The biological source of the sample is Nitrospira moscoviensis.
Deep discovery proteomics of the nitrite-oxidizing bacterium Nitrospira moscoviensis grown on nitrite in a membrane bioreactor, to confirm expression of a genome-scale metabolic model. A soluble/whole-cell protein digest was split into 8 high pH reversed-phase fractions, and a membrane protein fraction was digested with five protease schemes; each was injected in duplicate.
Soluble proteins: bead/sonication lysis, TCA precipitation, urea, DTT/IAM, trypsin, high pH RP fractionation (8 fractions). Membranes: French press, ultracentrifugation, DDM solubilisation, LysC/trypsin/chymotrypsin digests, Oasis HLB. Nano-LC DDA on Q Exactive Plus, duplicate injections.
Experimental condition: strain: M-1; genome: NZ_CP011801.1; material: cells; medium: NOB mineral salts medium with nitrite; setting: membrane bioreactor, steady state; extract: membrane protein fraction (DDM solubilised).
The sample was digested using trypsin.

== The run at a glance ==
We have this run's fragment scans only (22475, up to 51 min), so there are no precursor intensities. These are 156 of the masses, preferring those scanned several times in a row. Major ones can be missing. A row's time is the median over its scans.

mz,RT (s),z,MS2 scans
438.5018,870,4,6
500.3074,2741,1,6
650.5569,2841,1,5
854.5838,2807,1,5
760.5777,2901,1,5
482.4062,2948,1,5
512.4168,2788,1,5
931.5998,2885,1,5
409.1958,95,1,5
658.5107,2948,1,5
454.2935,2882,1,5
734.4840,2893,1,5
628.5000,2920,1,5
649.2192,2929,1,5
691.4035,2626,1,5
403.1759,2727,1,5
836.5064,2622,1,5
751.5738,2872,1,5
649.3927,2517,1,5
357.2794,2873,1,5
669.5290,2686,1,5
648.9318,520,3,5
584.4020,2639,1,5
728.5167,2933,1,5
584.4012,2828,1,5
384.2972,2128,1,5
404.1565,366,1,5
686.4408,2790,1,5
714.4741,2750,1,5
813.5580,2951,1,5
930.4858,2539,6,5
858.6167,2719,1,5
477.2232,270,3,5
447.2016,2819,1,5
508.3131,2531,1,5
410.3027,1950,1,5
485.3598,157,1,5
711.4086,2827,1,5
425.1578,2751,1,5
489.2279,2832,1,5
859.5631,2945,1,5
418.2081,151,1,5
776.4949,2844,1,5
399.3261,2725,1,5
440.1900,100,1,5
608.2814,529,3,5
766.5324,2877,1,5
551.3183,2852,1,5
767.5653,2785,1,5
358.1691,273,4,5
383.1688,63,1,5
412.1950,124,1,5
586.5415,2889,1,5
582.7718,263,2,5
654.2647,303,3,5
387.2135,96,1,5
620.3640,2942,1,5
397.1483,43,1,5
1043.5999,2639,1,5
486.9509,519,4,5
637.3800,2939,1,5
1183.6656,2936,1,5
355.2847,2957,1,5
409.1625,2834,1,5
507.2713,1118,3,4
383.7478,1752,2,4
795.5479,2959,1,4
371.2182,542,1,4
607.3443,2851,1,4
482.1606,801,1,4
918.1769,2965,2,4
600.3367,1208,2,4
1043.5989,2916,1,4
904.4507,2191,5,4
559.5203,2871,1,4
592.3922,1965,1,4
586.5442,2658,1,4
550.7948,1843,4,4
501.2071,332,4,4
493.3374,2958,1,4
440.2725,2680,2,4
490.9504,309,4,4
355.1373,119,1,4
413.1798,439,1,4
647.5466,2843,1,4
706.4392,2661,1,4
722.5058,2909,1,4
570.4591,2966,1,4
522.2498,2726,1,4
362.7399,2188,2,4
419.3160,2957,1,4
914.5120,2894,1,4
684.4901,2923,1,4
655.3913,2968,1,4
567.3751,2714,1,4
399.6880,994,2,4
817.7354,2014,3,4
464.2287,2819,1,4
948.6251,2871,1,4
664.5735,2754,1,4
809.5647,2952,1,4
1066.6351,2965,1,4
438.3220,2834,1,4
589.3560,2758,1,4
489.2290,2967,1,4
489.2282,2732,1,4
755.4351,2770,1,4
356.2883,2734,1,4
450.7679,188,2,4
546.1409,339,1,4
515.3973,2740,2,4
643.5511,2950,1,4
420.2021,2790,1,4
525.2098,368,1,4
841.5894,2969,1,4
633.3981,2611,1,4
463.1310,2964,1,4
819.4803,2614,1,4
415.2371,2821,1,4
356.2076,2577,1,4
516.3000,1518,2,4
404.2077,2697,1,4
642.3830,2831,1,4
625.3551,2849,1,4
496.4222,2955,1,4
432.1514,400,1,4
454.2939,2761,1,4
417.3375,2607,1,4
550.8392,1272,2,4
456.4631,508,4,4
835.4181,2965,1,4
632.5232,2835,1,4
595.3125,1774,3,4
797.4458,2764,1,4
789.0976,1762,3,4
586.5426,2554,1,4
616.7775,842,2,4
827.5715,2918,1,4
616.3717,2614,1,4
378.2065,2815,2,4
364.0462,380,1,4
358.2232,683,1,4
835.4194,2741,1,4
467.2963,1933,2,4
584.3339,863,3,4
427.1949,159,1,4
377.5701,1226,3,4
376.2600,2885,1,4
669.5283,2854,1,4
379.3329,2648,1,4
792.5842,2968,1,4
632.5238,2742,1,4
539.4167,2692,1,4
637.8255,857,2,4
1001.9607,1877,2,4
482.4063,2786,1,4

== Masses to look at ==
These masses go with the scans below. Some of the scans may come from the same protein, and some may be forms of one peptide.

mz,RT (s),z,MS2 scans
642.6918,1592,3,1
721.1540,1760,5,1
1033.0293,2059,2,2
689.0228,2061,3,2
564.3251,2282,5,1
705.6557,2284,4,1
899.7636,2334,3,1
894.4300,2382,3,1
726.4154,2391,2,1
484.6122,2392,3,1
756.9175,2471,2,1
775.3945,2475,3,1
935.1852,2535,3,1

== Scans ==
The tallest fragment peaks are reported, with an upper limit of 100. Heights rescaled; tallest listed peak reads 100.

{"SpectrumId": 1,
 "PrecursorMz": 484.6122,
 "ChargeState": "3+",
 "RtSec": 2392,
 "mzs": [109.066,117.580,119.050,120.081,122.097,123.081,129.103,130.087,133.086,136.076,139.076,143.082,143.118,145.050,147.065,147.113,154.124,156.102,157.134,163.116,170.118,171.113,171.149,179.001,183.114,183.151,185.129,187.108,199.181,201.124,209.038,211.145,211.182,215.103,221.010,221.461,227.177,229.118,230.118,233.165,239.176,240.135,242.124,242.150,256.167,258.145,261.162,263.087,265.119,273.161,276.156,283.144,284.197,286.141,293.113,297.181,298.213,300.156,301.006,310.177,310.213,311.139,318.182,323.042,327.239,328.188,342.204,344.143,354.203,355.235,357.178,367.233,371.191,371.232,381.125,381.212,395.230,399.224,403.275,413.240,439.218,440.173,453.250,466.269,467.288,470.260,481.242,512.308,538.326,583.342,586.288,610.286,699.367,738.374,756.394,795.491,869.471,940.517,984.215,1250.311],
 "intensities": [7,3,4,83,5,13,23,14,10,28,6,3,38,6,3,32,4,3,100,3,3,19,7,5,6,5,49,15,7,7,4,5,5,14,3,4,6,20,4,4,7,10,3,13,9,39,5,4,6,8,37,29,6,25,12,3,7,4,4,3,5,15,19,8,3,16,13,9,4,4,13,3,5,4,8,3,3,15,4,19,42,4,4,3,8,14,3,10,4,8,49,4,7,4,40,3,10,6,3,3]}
Likeliest peptide: ALLDVALGLFYEK (prob. 0.99)
From: HTH tetR-type domain-containing protein (NITMOv2_3878, A0A0K2GH27)
Ions assigned: a2 157.134 | imm. F 120.081 | y4 586.288 | b2 185.129 | y3 439.218 | y6 756.394 | y2-H2O 258.145 | int(VA-CO) 143.118 | y2 276.156 | y1 147.113 | int(FY-CO) 283.144 | imm. Y 136.076 | int(DVA) 286.141 | y1-H2O 129.103 | int(LD) 229.118 | int(VA) 171.113 | b4 413.240 | int(GLF) 318.182 | int(LDV) 328.188 | int(LDVA) 399.224 | int(FY) 311.139 | int(DV-CO) 187.108 | y1-NH3 130.087 | int(DV) 215.103 | int(LLD) 342.204 | int(ALG) 242.150 | int(YE) 293.113 | b5 512.308 | y7 869.471 | b6 583.342 | int(LD-CO) 201.124 | b3 298.213 | y5 699.367 | int(LL-CO) 199.181 | y8 940.517 | int(VAL) 284.197 | int(LL) 227.177 | int(YE-CO) 265.119 | int(LF) 261.162 | int(LF-CO) 233.165 | int(ALGL) 355.235 | b4-H2O 395.230 | int(GLFY) 481.242

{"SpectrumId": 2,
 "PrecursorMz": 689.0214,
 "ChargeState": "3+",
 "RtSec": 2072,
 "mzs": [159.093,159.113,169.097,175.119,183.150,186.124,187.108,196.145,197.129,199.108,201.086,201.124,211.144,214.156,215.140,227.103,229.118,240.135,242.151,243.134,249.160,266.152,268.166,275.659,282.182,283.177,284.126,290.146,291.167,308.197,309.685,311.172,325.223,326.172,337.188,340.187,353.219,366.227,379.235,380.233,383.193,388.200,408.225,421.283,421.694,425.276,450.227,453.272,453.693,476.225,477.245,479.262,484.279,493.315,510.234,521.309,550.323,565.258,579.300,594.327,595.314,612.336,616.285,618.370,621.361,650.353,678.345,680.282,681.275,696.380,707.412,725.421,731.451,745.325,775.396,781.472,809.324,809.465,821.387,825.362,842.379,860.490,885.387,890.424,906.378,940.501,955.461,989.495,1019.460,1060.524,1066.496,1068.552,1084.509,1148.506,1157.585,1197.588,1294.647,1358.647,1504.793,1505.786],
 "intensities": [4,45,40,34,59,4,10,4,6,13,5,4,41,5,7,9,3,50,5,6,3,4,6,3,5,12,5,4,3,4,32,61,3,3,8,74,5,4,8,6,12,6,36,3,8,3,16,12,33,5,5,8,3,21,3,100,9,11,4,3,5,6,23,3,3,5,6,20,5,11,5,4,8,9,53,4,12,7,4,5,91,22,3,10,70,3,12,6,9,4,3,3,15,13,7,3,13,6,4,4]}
Likeliest peptide: SVPAAAPIPIELPEGM[Oxidation]WDR (prob. 0.99)
From: DUF2934 domain-containing protein (NITMOv2_3827, A0A0K2GGZ9)
Ions assigned: int(PAAAPI) 521.309 | y7-CH4SO 842.379 | int(PIE) 340.187 | y7 906.378 | int(PAAA) 311.172 | int(PAA) 240.135 | a2 159.113 | b2-H2O 169.097 | b5-H2O 408.225 | y1 175.119 | y7^2+ 453.693 | y5-CH4SO 616.285 | y5 680.282 | y9-CH4SO 1084.509 | y11-CH4SO 1294.647 | y9 1148.506 | y6 809.324 | y8-CH4SO 955.461 | int(IPIE) 453.272 | b2 187.108 | int(PIPIE) 550.323 | y8 1019.460 | y6-CH4SO 745.325 | b4-H2O 337.188 | b6-H2O 479.262 | y7-CH4SO^2+ 421.694 | int(APIP) 379.235 | y11 1358.647 | int(VPA) 268.166 | int(AAPI) 353.219 | int(API) 282.182 | y3 476.225 | b8 707.412 | int(PEG) 284.126 | int(PIP) 308.197 | imm. W 159.093 | b3-H2O 266.152 | y2 290.146 | int(PIPI) 421.283 | b7 594.327 | y10-CH4SO 1197.588 | y8^2+ 510.234

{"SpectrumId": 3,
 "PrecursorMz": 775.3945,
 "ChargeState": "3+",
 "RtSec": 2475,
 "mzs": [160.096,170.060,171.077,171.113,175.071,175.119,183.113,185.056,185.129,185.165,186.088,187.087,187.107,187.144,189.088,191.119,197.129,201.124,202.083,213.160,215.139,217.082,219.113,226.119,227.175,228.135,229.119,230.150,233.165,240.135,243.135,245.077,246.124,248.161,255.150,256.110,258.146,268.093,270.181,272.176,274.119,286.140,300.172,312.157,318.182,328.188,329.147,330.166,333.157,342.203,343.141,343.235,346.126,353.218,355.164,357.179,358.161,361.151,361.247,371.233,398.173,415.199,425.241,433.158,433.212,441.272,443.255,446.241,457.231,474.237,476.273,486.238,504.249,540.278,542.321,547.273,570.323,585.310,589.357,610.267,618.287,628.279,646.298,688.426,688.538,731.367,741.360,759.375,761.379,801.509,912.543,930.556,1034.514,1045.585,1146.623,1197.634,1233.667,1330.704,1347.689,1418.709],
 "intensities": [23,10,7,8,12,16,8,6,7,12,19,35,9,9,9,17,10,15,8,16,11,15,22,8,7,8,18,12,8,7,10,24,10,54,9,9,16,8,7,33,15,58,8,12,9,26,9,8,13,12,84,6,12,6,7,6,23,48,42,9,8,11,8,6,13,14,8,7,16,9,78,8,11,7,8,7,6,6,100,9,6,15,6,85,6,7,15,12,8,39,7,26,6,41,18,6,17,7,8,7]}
Likeliest peptide: SSWIDGLFANSTDELVLDLTK (prob. 0.99)
From: Lipoprotein (NITMOv2_1474, A0A0K2GAC5)
Ions assigned: y5 589.357 | y6 688.426 | b3-H2O 343.141 | y4 476.273 | int(IDG) 286.140 | y2 248.161 | b3 361.151 | y3 361.247 | y9 1045.585 | y7 801.509 | int(WI-CO) 272.176 | y8 930.556 | int(VLD) 328.188 | int(DE) 245.077 | int(DEL) 358.161 | int(FA) 219.113 | int(AN) 186.088 | y10 1146.623 | int(ID) 229.119 | int(FA-CO) 191.119 | y11 1233.667 | int(LV) 213.160 | int(DELV) 457.231 | int(ID-CO) 201.124 | b6-H2O 628.279 | int(TD) 217.082 | int(SW) 274.119 | b7-H2O 741.360 | int(LVLD) 441.272 | a3 333.157 | int(DGLF) 433.212 | b2 175.071 | int(DLT-H2O) 312.157 | b7 759.375 | y2-H2O 230.150 | int(ELV) 342.203 | int(TDE) 346.126 | int(LV-CO) 185.165 | int(WID) 415.199 | int(LT) 215.139 | int(EL) 243.135 | int(SW-CO) 246.124 | int(LT-H2O) 197.129 | int(ST) 189.088 | int(GLF) 318.182 | int(LT-CO) 187.144 | b4 474.237 | int(SW-H2O) 256.110 | int(NS) 202.083 | y12 1347.689 | int(GL) 171.113 | int(WI) 300.172 | int(LDLT) 443.255 | int(DLT) 330.166 | y8-H2O 912.543 | int(ST-H2O) 171.077 | y13 1418.709 | a4 446.241 | int(STDE) 433.158 | y3-H2O 343.235

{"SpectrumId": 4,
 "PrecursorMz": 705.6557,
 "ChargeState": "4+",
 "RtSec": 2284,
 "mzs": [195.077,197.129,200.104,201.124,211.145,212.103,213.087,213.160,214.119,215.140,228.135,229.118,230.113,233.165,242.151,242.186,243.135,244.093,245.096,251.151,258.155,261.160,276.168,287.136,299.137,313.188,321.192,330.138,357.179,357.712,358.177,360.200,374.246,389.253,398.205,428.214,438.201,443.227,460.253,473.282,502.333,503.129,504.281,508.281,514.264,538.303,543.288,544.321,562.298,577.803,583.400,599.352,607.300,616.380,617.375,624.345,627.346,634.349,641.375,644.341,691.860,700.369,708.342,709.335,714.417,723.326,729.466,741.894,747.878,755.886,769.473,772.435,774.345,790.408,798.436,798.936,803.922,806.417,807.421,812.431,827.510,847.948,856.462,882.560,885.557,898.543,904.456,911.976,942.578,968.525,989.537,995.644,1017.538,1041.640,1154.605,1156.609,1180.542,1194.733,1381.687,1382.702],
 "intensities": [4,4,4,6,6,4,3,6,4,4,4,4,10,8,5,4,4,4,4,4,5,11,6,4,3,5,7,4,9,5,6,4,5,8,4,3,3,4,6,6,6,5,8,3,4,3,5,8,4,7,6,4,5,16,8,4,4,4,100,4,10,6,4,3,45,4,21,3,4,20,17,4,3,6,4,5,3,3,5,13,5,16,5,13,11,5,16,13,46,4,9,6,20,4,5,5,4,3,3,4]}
Likeliest peptide: ELRDIYNIHLDQLAQLLKPALQGR selected as M+2 (prob. 0.98)
From: HTH tetR-type domain-containing protein (NITMOv2_3878, A0A0K2GH27)
Ions assigned: y6 641.375 | b12^2+ 755.886 | b8 1017.538 | y7 769.473 | b7 904.456 | b14^2+ 847.948 | b13^2+ 812.431 | y8 882.560 | b15^2+ 911.976 | b11^2+ 691.860 | a8 989.537 | int(LDQ) 357.179 | y5 544.321 | int(IYNI) 504.281 | b9^2+ 577.803 | y6^2+ 321.192 | b6 790.408 | y4 473.282 | int(DI-CO) 201.124 | y9 995.644 | b9 1154.605 | int(QL) 242.151 | int(QLA) 313.188 | int(LK) 242.186 | int(AQ) 200.104 | int(NI) 228.135 | y6-NH3 624.345 | b5 627.346 | b4 514.264 | b11 1382.702 | int(DI) 229.118 | a2 215.140 | int(DQ) 244.093 | b10^2+ 634.349 | a5 599.352 | y3 360.200 | int(IH) 251.151 | b2 243.135 | b16^2+ 968.525 | y11 1194.733 | b13-NH3^2+ 803.922 | int(DQLA) 428.214

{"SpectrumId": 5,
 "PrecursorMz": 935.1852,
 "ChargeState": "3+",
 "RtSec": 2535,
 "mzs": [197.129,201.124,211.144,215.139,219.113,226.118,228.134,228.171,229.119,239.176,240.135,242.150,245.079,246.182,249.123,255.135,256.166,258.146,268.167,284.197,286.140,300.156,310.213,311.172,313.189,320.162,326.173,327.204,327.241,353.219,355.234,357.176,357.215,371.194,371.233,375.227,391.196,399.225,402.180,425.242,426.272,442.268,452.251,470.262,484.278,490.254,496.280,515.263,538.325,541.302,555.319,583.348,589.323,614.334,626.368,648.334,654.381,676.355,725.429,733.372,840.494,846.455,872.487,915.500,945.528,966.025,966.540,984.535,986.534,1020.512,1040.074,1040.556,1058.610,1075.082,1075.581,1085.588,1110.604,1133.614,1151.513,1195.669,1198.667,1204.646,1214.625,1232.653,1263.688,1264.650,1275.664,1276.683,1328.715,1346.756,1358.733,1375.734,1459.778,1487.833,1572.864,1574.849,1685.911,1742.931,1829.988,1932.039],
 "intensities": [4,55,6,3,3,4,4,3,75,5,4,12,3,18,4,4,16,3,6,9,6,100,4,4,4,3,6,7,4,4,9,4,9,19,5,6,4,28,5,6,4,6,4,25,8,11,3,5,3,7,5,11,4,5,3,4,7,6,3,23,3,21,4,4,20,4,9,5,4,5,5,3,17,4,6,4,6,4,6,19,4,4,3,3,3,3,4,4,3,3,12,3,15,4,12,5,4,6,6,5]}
Likeliest peptide: DLAVALAAFTSGLLTYHLVLGSVDEVK selected as M+1 (prob. 0.99)
From: HTH tetR-type domain-containing protein (NITMOv2_3878, A0A0K2GH27)
Ions assigned: b3 300.156 | b2 229.119 | a2 201.124 | b4 399.225 | b5 470.262 | y7 733.372 | y8 846.455 | y9 945.528 | y11 1195.669 | y2 246.182 | y10 1058.610 | int(ALA) 256.166 | y13 1459.778 | y14 1572.864 | y12 1358.733 | int(AVA) 242.150 | b6 583.348 | y4 490.254 | int(LAV) 284.197 | int(LAVA) 355.234 | y3-H2O 357.215 | b7 654.381 | int(ALAA) 327.204 | y3 375.227 | y17 1829.988 | y20^2+ M+1 1075.581 | y6 676.355 | y21^2+ 1110.604 | a5 442.268 | int(LTYH) 515.263 | a4 371.233 | int(TYH) 402.180 | int(SGL-H2O) 240.135 | y17^2+ 915.500 | y5 589.323 | b9 872.487 | y18^2+ 966.025 | b5-H2O 452.251 | int(FT) 249.123 | y20^2+ 1075.082 | int(LT-H2O) 197.129 | int(AAFT) 391.196 | int(SGL) 258.146 | int(LT) 215.139 | y2-H2O 228.171 | b8 725.429 | int(DE) 245.079 | int(AF) 219.113 | int(AFT) 320.162 | b26^2+ 1328.715

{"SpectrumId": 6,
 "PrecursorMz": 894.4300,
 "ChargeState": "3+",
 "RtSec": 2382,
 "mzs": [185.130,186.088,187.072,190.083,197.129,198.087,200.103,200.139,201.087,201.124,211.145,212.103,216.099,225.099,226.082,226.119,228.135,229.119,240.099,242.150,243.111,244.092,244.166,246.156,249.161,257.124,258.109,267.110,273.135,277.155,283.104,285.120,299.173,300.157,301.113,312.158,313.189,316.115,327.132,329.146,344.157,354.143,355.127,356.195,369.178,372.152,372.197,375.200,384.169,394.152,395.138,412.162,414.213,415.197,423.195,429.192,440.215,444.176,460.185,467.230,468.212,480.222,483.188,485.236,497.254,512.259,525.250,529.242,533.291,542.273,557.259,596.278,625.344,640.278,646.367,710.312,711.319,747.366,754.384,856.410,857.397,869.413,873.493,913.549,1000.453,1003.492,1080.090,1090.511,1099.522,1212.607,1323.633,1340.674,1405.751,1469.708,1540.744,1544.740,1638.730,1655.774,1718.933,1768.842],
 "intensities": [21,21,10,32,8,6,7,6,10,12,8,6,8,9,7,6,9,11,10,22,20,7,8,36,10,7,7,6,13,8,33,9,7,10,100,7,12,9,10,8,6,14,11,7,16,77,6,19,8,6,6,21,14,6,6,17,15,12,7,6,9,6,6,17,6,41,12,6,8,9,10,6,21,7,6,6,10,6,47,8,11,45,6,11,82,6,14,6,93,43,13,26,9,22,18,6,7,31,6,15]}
Likeliest peptide: DGQALQNWLDAEQIVMDEIHEAR (prob. 0.99)
From: DUF2934 domain-containing protein (NITMOv2_3827, A0A0K2GGZ9)
Ions assigned: b3 301.113 | y9 1099.522 | y8 1000.453 | b4 372.152 | y6 754.384 | y7 869.413 | y10 1212.607 | y4 512.259 | y2 246.156 | b3-H2O 283.104 | y14 1655.774 | y11 1340.674 | y12 1469.708 | int(LQ) 242.150 | int(GQ) 186.088 | y5 625.344 | int(AL) 185.130 | int(QN) 243.111 | y3 375.200 | y13 1540.744 | b5 485.236 | int(QNW) 429.192 | y15 1768.842 | b4-H2O 354.143 | int(NWL) 414.213 | y11-NH3 1323.633 | int(LD-CO) 201.124 | int(QAL) 313.189 | int(DAEQ) 444.176 | b4-NH3 355.127 | int(LD) 229.119 | int(AE) 201.087 | int(EQ-H2O) 240.099 | int(LDA) 300.157 | int(DA) 187.072 | int(LQNW) 542.273 | b5-NH3 468.212 | int(DAE) 316.115 | int(AEQ) 329.146 | int(LQN) 356.195 | int(EQ) 258.109 | int(QA) 200.103 | int(GQA) 257.124 | y18-NH3^2+ 1090.511 | int(HE) 267.110 | int(NWLD) 529.242 | b5-H2O 467.230 | int(WLD) 415.197 | a4 344.157 | b7-NH3 710.312

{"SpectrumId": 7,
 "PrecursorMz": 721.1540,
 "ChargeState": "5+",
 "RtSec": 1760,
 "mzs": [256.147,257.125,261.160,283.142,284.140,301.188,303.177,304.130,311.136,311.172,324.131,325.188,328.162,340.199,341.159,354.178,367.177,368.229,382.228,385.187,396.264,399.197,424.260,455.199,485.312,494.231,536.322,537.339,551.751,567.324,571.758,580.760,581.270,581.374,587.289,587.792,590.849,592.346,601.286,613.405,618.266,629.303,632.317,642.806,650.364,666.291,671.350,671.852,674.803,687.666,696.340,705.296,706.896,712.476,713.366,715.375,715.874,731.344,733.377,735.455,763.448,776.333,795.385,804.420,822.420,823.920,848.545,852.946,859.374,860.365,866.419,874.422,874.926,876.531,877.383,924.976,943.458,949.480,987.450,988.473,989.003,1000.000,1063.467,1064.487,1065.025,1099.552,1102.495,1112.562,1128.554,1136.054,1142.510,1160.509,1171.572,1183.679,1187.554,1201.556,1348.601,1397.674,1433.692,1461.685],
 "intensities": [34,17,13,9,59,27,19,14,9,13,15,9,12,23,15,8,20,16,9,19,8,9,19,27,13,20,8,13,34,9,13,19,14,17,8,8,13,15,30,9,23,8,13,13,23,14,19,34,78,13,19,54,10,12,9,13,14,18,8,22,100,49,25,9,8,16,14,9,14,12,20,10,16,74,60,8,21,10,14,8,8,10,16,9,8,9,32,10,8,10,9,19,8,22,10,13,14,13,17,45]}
Likeliest peptide: unknown

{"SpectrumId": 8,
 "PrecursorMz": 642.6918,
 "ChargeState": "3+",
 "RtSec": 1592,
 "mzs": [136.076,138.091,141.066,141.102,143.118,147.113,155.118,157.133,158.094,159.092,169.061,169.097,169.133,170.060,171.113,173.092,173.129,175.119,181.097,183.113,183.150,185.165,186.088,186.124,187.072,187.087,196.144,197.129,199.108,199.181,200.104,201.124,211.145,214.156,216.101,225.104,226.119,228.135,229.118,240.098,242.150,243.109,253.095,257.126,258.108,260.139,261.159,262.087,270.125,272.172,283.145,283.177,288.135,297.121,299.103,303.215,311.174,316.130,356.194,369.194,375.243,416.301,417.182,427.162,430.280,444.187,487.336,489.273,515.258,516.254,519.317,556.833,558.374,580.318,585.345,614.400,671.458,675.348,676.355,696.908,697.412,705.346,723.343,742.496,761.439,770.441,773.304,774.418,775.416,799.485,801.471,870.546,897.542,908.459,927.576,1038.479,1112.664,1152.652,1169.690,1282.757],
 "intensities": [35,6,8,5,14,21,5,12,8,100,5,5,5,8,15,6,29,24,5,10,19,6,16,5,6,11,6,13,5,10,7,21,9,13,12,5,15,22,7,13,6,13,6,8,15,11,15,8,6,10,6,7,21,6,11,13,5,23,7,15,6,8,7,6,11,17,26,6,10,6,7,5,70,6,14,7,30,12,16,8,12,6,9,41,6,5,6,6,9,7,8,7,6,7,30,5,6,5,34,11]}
Likeliest peptide: VTWEQIGGQGQAIAAIRK (prob. 0.99)
From: Putative ATPase, AAA family (NITMOv2_0800, A0A0K2G8G9)
Ions assigned: imm. W 159.092 | y5 558.374 | y7 742.496 | y12 1169.690 | y9 927.576 | y6 671.458 | a2 173.129 | y4 487.336 | int(WE) 316.130 | int(IGG) 228.135 | y1 147.113 | b2 201.124 | int(TW) 288.135 | int(WEQ) 444.187 | int(GQ) 186.088 | int(IG) 171.113 | int(EQ) 258.108 | b3-H2O 369.194 | y12^2+ 585.345 | int(IG-CO) 143.118 | int(EQ-H2O) 240.098 | int(GGQ) 243.109 | y2 303.215 | int(QI-CO) 214.156 | int(TW-CO) 260.139 | y13 1282.757 | b2-H2O 183.113 | y3 416.301 | int(GQA) 257.126 | int(GQ-CO) 158.094 | int(QIGG) 356.194 | y8 870.546 | int(TWE) 417.182 | int(QA) 200.104 | y15-H2O^2+ 761.439 | int(QI) 242.150 | b4 516.254 | int(TW-H2O) 270.125 | y11 1112.664 | y15^2+ 770.441 | y11^2+ 556.833 | y12-NH3 1152.652

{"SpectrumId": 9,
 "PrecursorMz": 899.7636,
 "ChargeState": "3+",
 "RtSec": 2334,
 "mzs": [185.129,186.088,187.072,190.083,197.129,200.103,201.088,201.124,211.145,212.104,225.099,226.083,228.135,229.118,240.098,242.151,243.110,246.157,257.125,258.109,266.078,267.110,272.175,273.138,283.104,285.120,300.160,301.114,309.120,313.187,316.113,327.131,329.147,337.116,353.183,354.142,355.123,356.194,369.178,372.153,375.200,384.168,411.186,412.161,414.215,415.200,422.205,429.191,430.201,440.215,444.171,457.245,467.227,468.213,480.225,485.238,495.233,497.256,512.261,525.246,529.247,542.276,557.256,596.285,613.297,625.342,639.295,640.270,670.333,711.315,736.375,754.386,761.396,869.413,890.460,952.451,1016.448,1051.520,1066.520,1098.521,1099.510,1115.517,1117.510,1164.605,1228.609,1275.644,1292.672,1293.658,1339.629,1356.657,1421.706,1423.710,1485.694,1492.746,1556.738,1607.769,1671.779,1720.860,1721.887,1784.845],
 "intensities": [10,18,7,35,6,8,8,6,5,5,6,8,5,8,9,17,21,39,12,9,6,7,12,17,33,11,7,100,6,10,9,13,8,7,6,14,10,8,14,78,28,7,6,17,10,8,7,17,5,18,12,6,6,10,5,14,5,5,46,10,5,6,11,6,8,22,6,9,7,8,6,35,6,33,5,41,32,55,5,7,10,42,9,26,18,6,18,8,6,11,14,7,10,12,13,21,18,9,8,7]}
Against scan 6, the neutral mass is about 16.00 Da heavier. The peaks in common include scan 6's b4, b5, y2, y3, y4, y5, y6 and y7. Shifted by that mass: scan 6's y8 to 1016.448, y9 to 1115.517, y10 to 1228.609, y11 to 1356.657, y12 to 1485.694.
Likeliest peptide: DGQALQNWLDAEQIVM[Oxidation]DEIHEAR (prob. 0.99)
From: DUF2934 domain-containing protein (NITMOv2_3827, A0A0K2GGZ9)
Ions assigned: b3 301.114 | b4 372.153 | y9-CH4SO 1051.520 | y4 512.261 | y9 1115.517 | y8-CH4SO 952.451 | y2 246.157 | y6 754.386 | y7 869.413 | b3-H2O 283.104 | y8 1016.448 | y3 375.200 | y10-CH4SO 1164.605 | y5 625.342 | int(QN) 243.110 | y14-CH4SO 1607.769 | y10 1228.609 | y14 1671.779 | int(GQ) 186.088 | int(QNW) 429.191 | int(LQ) 242.151 | y12-CH4SO 1421.706 | y6-NH3^2+ 369.178 | b5 485.238 | b4-H2O 354.142 | y13 1556.738 | y13-CH4SO 1492.746 | int(GQA) 257.125 | int(DAEQ) 444.171 | y11 1356.657 | int(QAL) 313.187 | b4-NH3 355.123 | int(NWL) 414.215 | b5-NH3 468.213 | int(AL) 185.129 | y12 1485.694 | y15-CH4SO 1720.860 | int(EQ-H2O) 240.098 | int(EQ) 258.109 | int(DAE) 316.113 | int(LQN) 356.194 | int(QA) 200.103 | int(LD) 229.118 | int(AE) 201.088 | b6 613.297 | int(AEQ) 329.147 | int(WLD) 415.200 | y15 1784.845 | y18-NH3^2+ 1098.521 | int(DA) 187.072 | int(HE) 267.110 | y11-NH3 1339.629 | a5 457.245 | int(LQNW) 542.276 | int(LD-CO) 201.124 | y6-H2O 736.375 | b5-H2O 467.227 | y4-NH3 495.233

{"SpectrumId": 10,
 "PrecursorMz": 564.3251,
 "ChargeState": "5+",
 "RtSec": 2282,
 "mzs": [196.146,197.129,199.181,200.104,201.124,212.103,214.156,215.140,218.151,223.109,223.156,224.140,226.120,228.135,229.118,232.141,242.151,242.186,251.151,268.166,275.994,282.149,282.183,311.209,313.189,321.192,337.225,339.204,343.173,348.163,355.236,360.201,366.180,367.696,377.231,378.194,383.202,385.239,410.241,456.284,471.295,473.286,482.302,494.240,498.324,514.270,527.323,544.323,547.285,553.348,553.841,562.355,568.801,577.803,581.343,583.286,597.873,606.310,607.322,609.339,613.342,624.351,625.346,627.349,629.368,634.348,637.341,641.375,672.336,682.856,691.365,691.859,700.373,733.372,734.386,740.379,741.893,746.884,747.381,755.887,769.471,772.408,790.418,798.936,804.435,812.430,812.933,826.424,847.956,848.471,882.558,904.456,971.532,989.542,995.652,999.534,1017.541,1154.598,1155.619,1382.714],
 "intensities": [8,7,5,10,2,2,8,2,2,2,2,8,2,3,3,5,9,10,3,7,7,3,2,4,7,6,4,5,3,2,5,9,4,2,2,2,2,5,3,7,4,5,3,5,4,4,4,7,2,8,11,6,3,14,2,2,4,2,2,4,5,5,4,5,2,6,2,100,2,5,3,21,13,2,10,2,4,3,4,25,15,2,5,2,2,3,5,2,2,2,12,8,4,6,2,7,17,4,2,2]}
Likeliest peptide: ELRDIYNIHLDQLAQLLKPALQGR (prob. 0.99)
From: HTH tetR-type domain-containing protein (NITMOv2_3878, A0A0K2GH27)
Ions assigned: y6 641.375 | b12^2+ 755.887 | b11^2+ 691.859 | b8 1017.541 | y7 769.471 | b9^2+ 577.803 | y8 882.558 | y10-NH3^2+ 553.841 | int(AQ) 200.104 | int(LK) 242.186 | int(QL) 242.151 | y3 360.201 | b7 904.456 | int(QL-CO) 214.156 | y5 544.323 | int(QLA) 313.189 | b8-H2O 999.534 | a8 989.542 | y10^2+ 562.355 | y6^2+ 321.192 | b10^2+ 634.348 | y6-NH3 624.351 | b11-H2O^2+ 682.856 | y7^2+ 385.239 | y2 232.141 | int(QLL) 355.236 | int(HLDQ) 494.240 | b13^2+ M+1 812.933 | b6 790.418 | y4 473.286 | b5 627.349 | b5-H2O 609.339 | y11^2+ 597.873 | y9^2+ 498.324 | b4 514.270 | int(HLD) 366.180 | b10-H2O^2+ 625.346 | b9 1154.598 | b12-NH3^2+ 747.381 | b12-H2O^2+ 746.884 | int(PALQ) 410.241 | int(NI) 228.135 | y3-NH3 343.173 | b9-H2O^2+ 568.801 | int(IH) 251.151 | int(DI) 229.118 | b13^2+ 812.430 | b14^2+ 847.956 | y9 995.652 | b11 1382.714 | int(DI-CO) 201.124 | int(PAL) 282.183 | int(IH-CO) 223.156 | a2 215.140 | b6-H2O 772.408

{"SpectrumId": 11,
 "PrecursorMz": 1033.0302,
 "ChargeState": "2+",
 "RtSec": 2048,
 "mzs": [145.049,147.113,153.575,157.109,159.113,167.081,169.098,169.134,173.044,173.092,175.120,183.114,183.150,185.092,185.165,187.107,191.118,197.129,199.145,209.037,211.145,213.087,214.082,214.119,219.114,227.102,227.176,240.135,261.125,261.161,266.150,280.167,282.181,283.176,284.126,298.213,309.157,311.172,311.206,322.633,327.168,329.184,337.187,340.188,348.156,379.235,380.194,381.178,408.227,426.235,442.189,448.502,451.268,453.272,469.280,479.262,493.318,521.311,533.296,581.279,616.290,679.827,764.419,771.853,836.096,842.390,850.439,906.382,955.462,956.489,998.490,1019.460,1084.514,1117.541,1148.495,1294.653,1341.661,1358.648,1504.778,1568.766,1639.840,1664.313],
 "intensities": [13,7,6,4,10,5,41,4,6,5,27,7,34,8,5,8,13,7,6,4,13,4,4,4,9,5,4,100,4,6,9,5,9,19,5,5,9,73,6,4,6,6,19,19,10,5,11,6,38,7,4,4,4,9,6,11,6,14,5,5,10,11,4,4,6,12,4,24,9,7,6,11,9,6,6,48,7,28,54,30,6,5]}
The same neutral mass as scan 2, at another charge and at about the same time. The peaks in common include scan 2's b2, y1, y7, y8, y9 and y11.
Likeliest peptide: SVPAAAPIPIELPEGM[Oxidation]WDR (prob. 0.90)
From: DUF2934 domain-containing protein (NITMOv2_3827, A0A0K2GGZ9)
Ions assigned: int(PAA) 240.135 | int(PAAA) 311.172 | y13-CH4SO 1504.778 | y11-CH4SO 1294.653 | b2-H2O 169.098 | b5-H2O 408.227 | y13 1568.766 | y11 1358.648 | y1 175.120 | y7 906.382 | int(PIE) 340.188 | b4-H2O 337.187 | int(PAAAPI) 521.311 | b6-H2O 479.262 | y11^2+ 679.827 | y8 1019.460 | a2 159.113 | y8-CH4SO 955.462 | int(API) 282.181 | int(IPIE) 453.272 | b3-H2O 266.150 | y9-CH4SO 1084.514 | b2 187.107 | b5 426.235 | y9 1148.495 | y14 1639.840 | int(APIP) 379.235 | int(PEG) 284.126 | int(AAA) 214.119 | y1-H2O 157.109

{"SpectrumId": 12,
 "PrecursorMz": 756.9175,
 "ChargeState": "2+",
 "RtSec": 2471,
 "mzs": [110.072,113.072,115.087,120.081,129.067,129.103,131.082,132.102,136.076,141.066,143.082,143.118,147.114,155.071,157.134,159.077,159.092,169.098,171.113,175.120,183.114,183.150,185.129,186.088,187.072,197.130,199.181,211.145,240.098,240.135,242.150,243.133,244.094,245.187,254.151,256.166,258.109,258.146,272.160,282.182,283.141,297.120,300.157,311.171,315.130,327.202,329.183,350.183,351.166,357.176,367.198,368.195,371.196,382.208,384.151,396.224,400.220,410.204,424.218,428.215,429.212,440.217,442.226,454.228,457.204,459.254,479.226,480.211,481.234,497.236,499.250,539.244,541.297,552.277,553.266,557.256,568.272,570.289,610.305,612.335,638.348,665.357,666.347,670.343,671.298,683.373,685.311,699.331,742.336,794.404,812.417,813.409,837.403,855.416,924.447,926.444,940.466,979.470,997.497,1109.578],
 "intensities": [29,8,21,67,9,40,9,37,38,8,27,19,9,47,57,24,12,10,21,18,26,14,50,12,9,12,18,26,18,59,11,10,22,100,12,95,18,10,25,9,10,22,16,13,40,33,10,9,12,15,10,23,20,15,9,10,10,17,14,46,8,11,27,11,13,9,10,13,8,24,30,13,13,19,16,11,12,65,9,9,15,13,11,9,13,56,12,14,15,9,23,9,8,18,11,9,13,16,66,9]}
Likeliest peptide: AAIADQIEQGLSALI (prob. 0.99)
From: HTH tetR-type domain-containing protein (NITMOv2_3878, A0A0K2GH27)
Ions assigned: y2 245.187 | b3 256.166 | b10 997.497 | b6 570.289 | int(GLS-H2O) 240.135 | b7 683.373 | int(IADQ) 428.215 | int(ADQ) 315.130 | y1 132.102 | b4 327.202 | int(QIEQ) 499.250 | b5 442.226 | b2 143.082 | int(LSA) 272.160 | b8 812.417 | a2 115.087 | int(QIE) 371.196 | b6-H2O 552.277 | b6-NH3 553.266 | int(IAD) 300.157 | int(DQI) 357.176 | b5-H2O 424.218 | b9 940.466 | b7-H2O 665.357 | int(LSA-H2O) 254.151 | b7-NH3 666.347 | int(GLSA) 329.183 | int(GLS) 258.146 | b8-H2O 794.404

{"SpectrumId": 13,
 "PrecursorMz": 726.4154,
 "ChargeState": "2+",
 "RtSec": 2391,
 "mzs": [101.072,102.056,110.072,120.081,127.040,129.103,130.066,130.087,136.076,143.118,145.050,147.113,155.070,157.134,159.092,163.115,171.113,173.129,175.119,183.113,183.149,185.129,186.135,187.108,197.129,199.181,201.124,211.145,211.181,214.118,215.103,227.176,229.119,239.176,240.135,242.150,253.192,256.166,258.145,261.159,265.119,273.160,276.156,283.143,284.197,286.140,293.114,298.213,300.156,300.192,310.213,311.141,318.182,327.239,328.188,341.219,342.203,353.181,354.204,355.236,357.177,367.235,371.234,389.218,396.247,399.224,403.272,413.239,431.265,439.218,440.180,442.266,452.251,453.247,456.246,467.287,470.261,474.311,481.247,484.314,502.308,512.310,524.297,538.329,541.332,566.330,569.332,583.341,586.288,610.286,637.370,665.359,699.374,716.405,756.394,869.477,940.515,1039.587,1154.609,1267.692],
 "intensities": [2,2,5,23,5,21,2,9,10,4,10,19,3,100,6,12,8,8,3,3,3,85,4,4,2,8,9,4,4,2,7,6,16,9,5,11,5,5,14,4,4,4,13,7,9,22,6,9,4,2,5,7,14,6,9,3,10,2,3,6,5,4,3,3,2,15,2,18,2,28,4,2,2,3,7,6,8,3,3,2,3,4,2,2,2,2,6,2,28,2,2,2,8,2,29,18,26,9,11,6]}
Same neutral mass as scan 1, at another charge and at about the same time. Shared peaks include that scan's y1, y2, y3, y4, y5, y6, y7 and y8.
Likeliest peptide: ALLDVALGLFYEK (prob. 0.99)
From: HTH tetR-type domain-containing protein (NITMOv2_3878, A0A0K2GH27)
Ions assigned: a2 157.134 | b2 185.129 | y6 756.394 | y3 439.218 | y4 586.288 | y8 940.515 | imm. F 120.081 | int(DVA) 286.140 | y1-H2O 129.103 | y1 147.113 | b4 413.239 | y7 869.477 | int(LD) 229.119 | int(LDVA) 399.224 | int(GLF) 318.182 | y2-H2O 258.145 | y2 276.156 | y10 1154.609 | int(ALG) 242.150 | int(LLD) 342.203 | imm. Y 136.076 | int(LD-CO) 201.124 | b3 298.213 | y9 1039.587 | int(LDV) 328.188 | int(VAL) 284.197 | y1-NH3 130.087 | int(LL-CO) 199.181 | int(VA) 171.113 | y5 699.374 | int(FY-CO) 283.143 | int(DV) 215.103 | int(FY) 311.141 | int(ALGL) 355.236 | int(LL) 227.176 | int(YE) 293.114 | y11 1267.692 | b5 512.310 | int(DV-CO) 187.108 | int(LF) 261.159 | int(VA-CO) 143.118 | int(FYE) 440.180 | int(YE-CO) 265.119 | int(GLFY) 481.247 | int(VALG) 341.219 | b6 583.341 | a5 484.314 | imm. E 102.056 | int(LGLF) 431.265

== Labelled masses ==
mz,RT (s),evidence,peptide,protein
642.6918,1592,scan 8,VTWEQIGGQGQAIAAIRK,"Putative ATPase, AAA family (A0A0K2G8G9)"
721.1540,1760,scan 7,unknown,-
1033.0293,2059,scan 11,SVPAAAPIPIELPEGM[Oxidation]WDR,DUF2934 domain-containing protein (A0A0K2GGZ9)
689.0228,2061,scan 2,SVPAAAPIPIELPEGM[Oxidation]WDR,DUF2934 domain-containing protein (A0A0K2GGZ9)
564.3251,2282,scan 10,ELRDIYNIHLDQLAQLLKPALQGR,HTH tetR-type domain-containing protein (A0A0K2GH27)
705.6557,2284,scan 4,ELRDIYNIHLDQLAQLLKPALQGR selected as M+2,HTH tetR-type domain-containing protein (A0A0K2GH27)
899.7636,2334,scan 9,DGQALQNWLDAEQIVM[Oxidation]DEIHEAR,DUF2934 domain-containing protein (A0A0K2GGZ9)
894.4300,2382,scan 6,DGQALQNWLDAEQIVMDEIHEAR,DUF2934 domain-containing protein (A0A0K2GGZ9)
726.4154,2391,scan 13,ALLDVALGLFYEK,HTH tetR-type domain-containing protein (A0A0K2GH27)
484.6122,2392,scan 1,ALLDVALGLFYEK,HTH tetR-type domain-containing protein (A0A0K2GH27)
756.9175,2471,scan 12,AAIADQIEQGLSALI,HTH tetR-type domain-containing protein (A0A0K2GH27)
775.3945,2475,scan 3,SSWIDGLFANSTDELVLDLTK,Lipoprotein (A0A0K2GAC5)
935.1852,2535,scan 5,DLAVALAAFTSGLLTYHLVLGSVDEVK selected as M+1,HTH tetR-type domain-containing protein (A0A0K2GH27)

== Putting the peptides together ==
- Scans 1, 4, 5, 10, 12 and 13: 4 peptides of HTH tetR-type domain-containing protein (NITMOv2_3878, A0A0K2GH27). These scans cover residues 24-36, 133-156, 165-191 and 195-209 of its 209 residues.
- Scans 2, 6, 9 and 11: 2 peptides of DUF2934 domain-containing protein (NITMOv2_3827, A0A0K2GGZ9). These scans cover residues 13-31 and 47-69 of its 70 residues.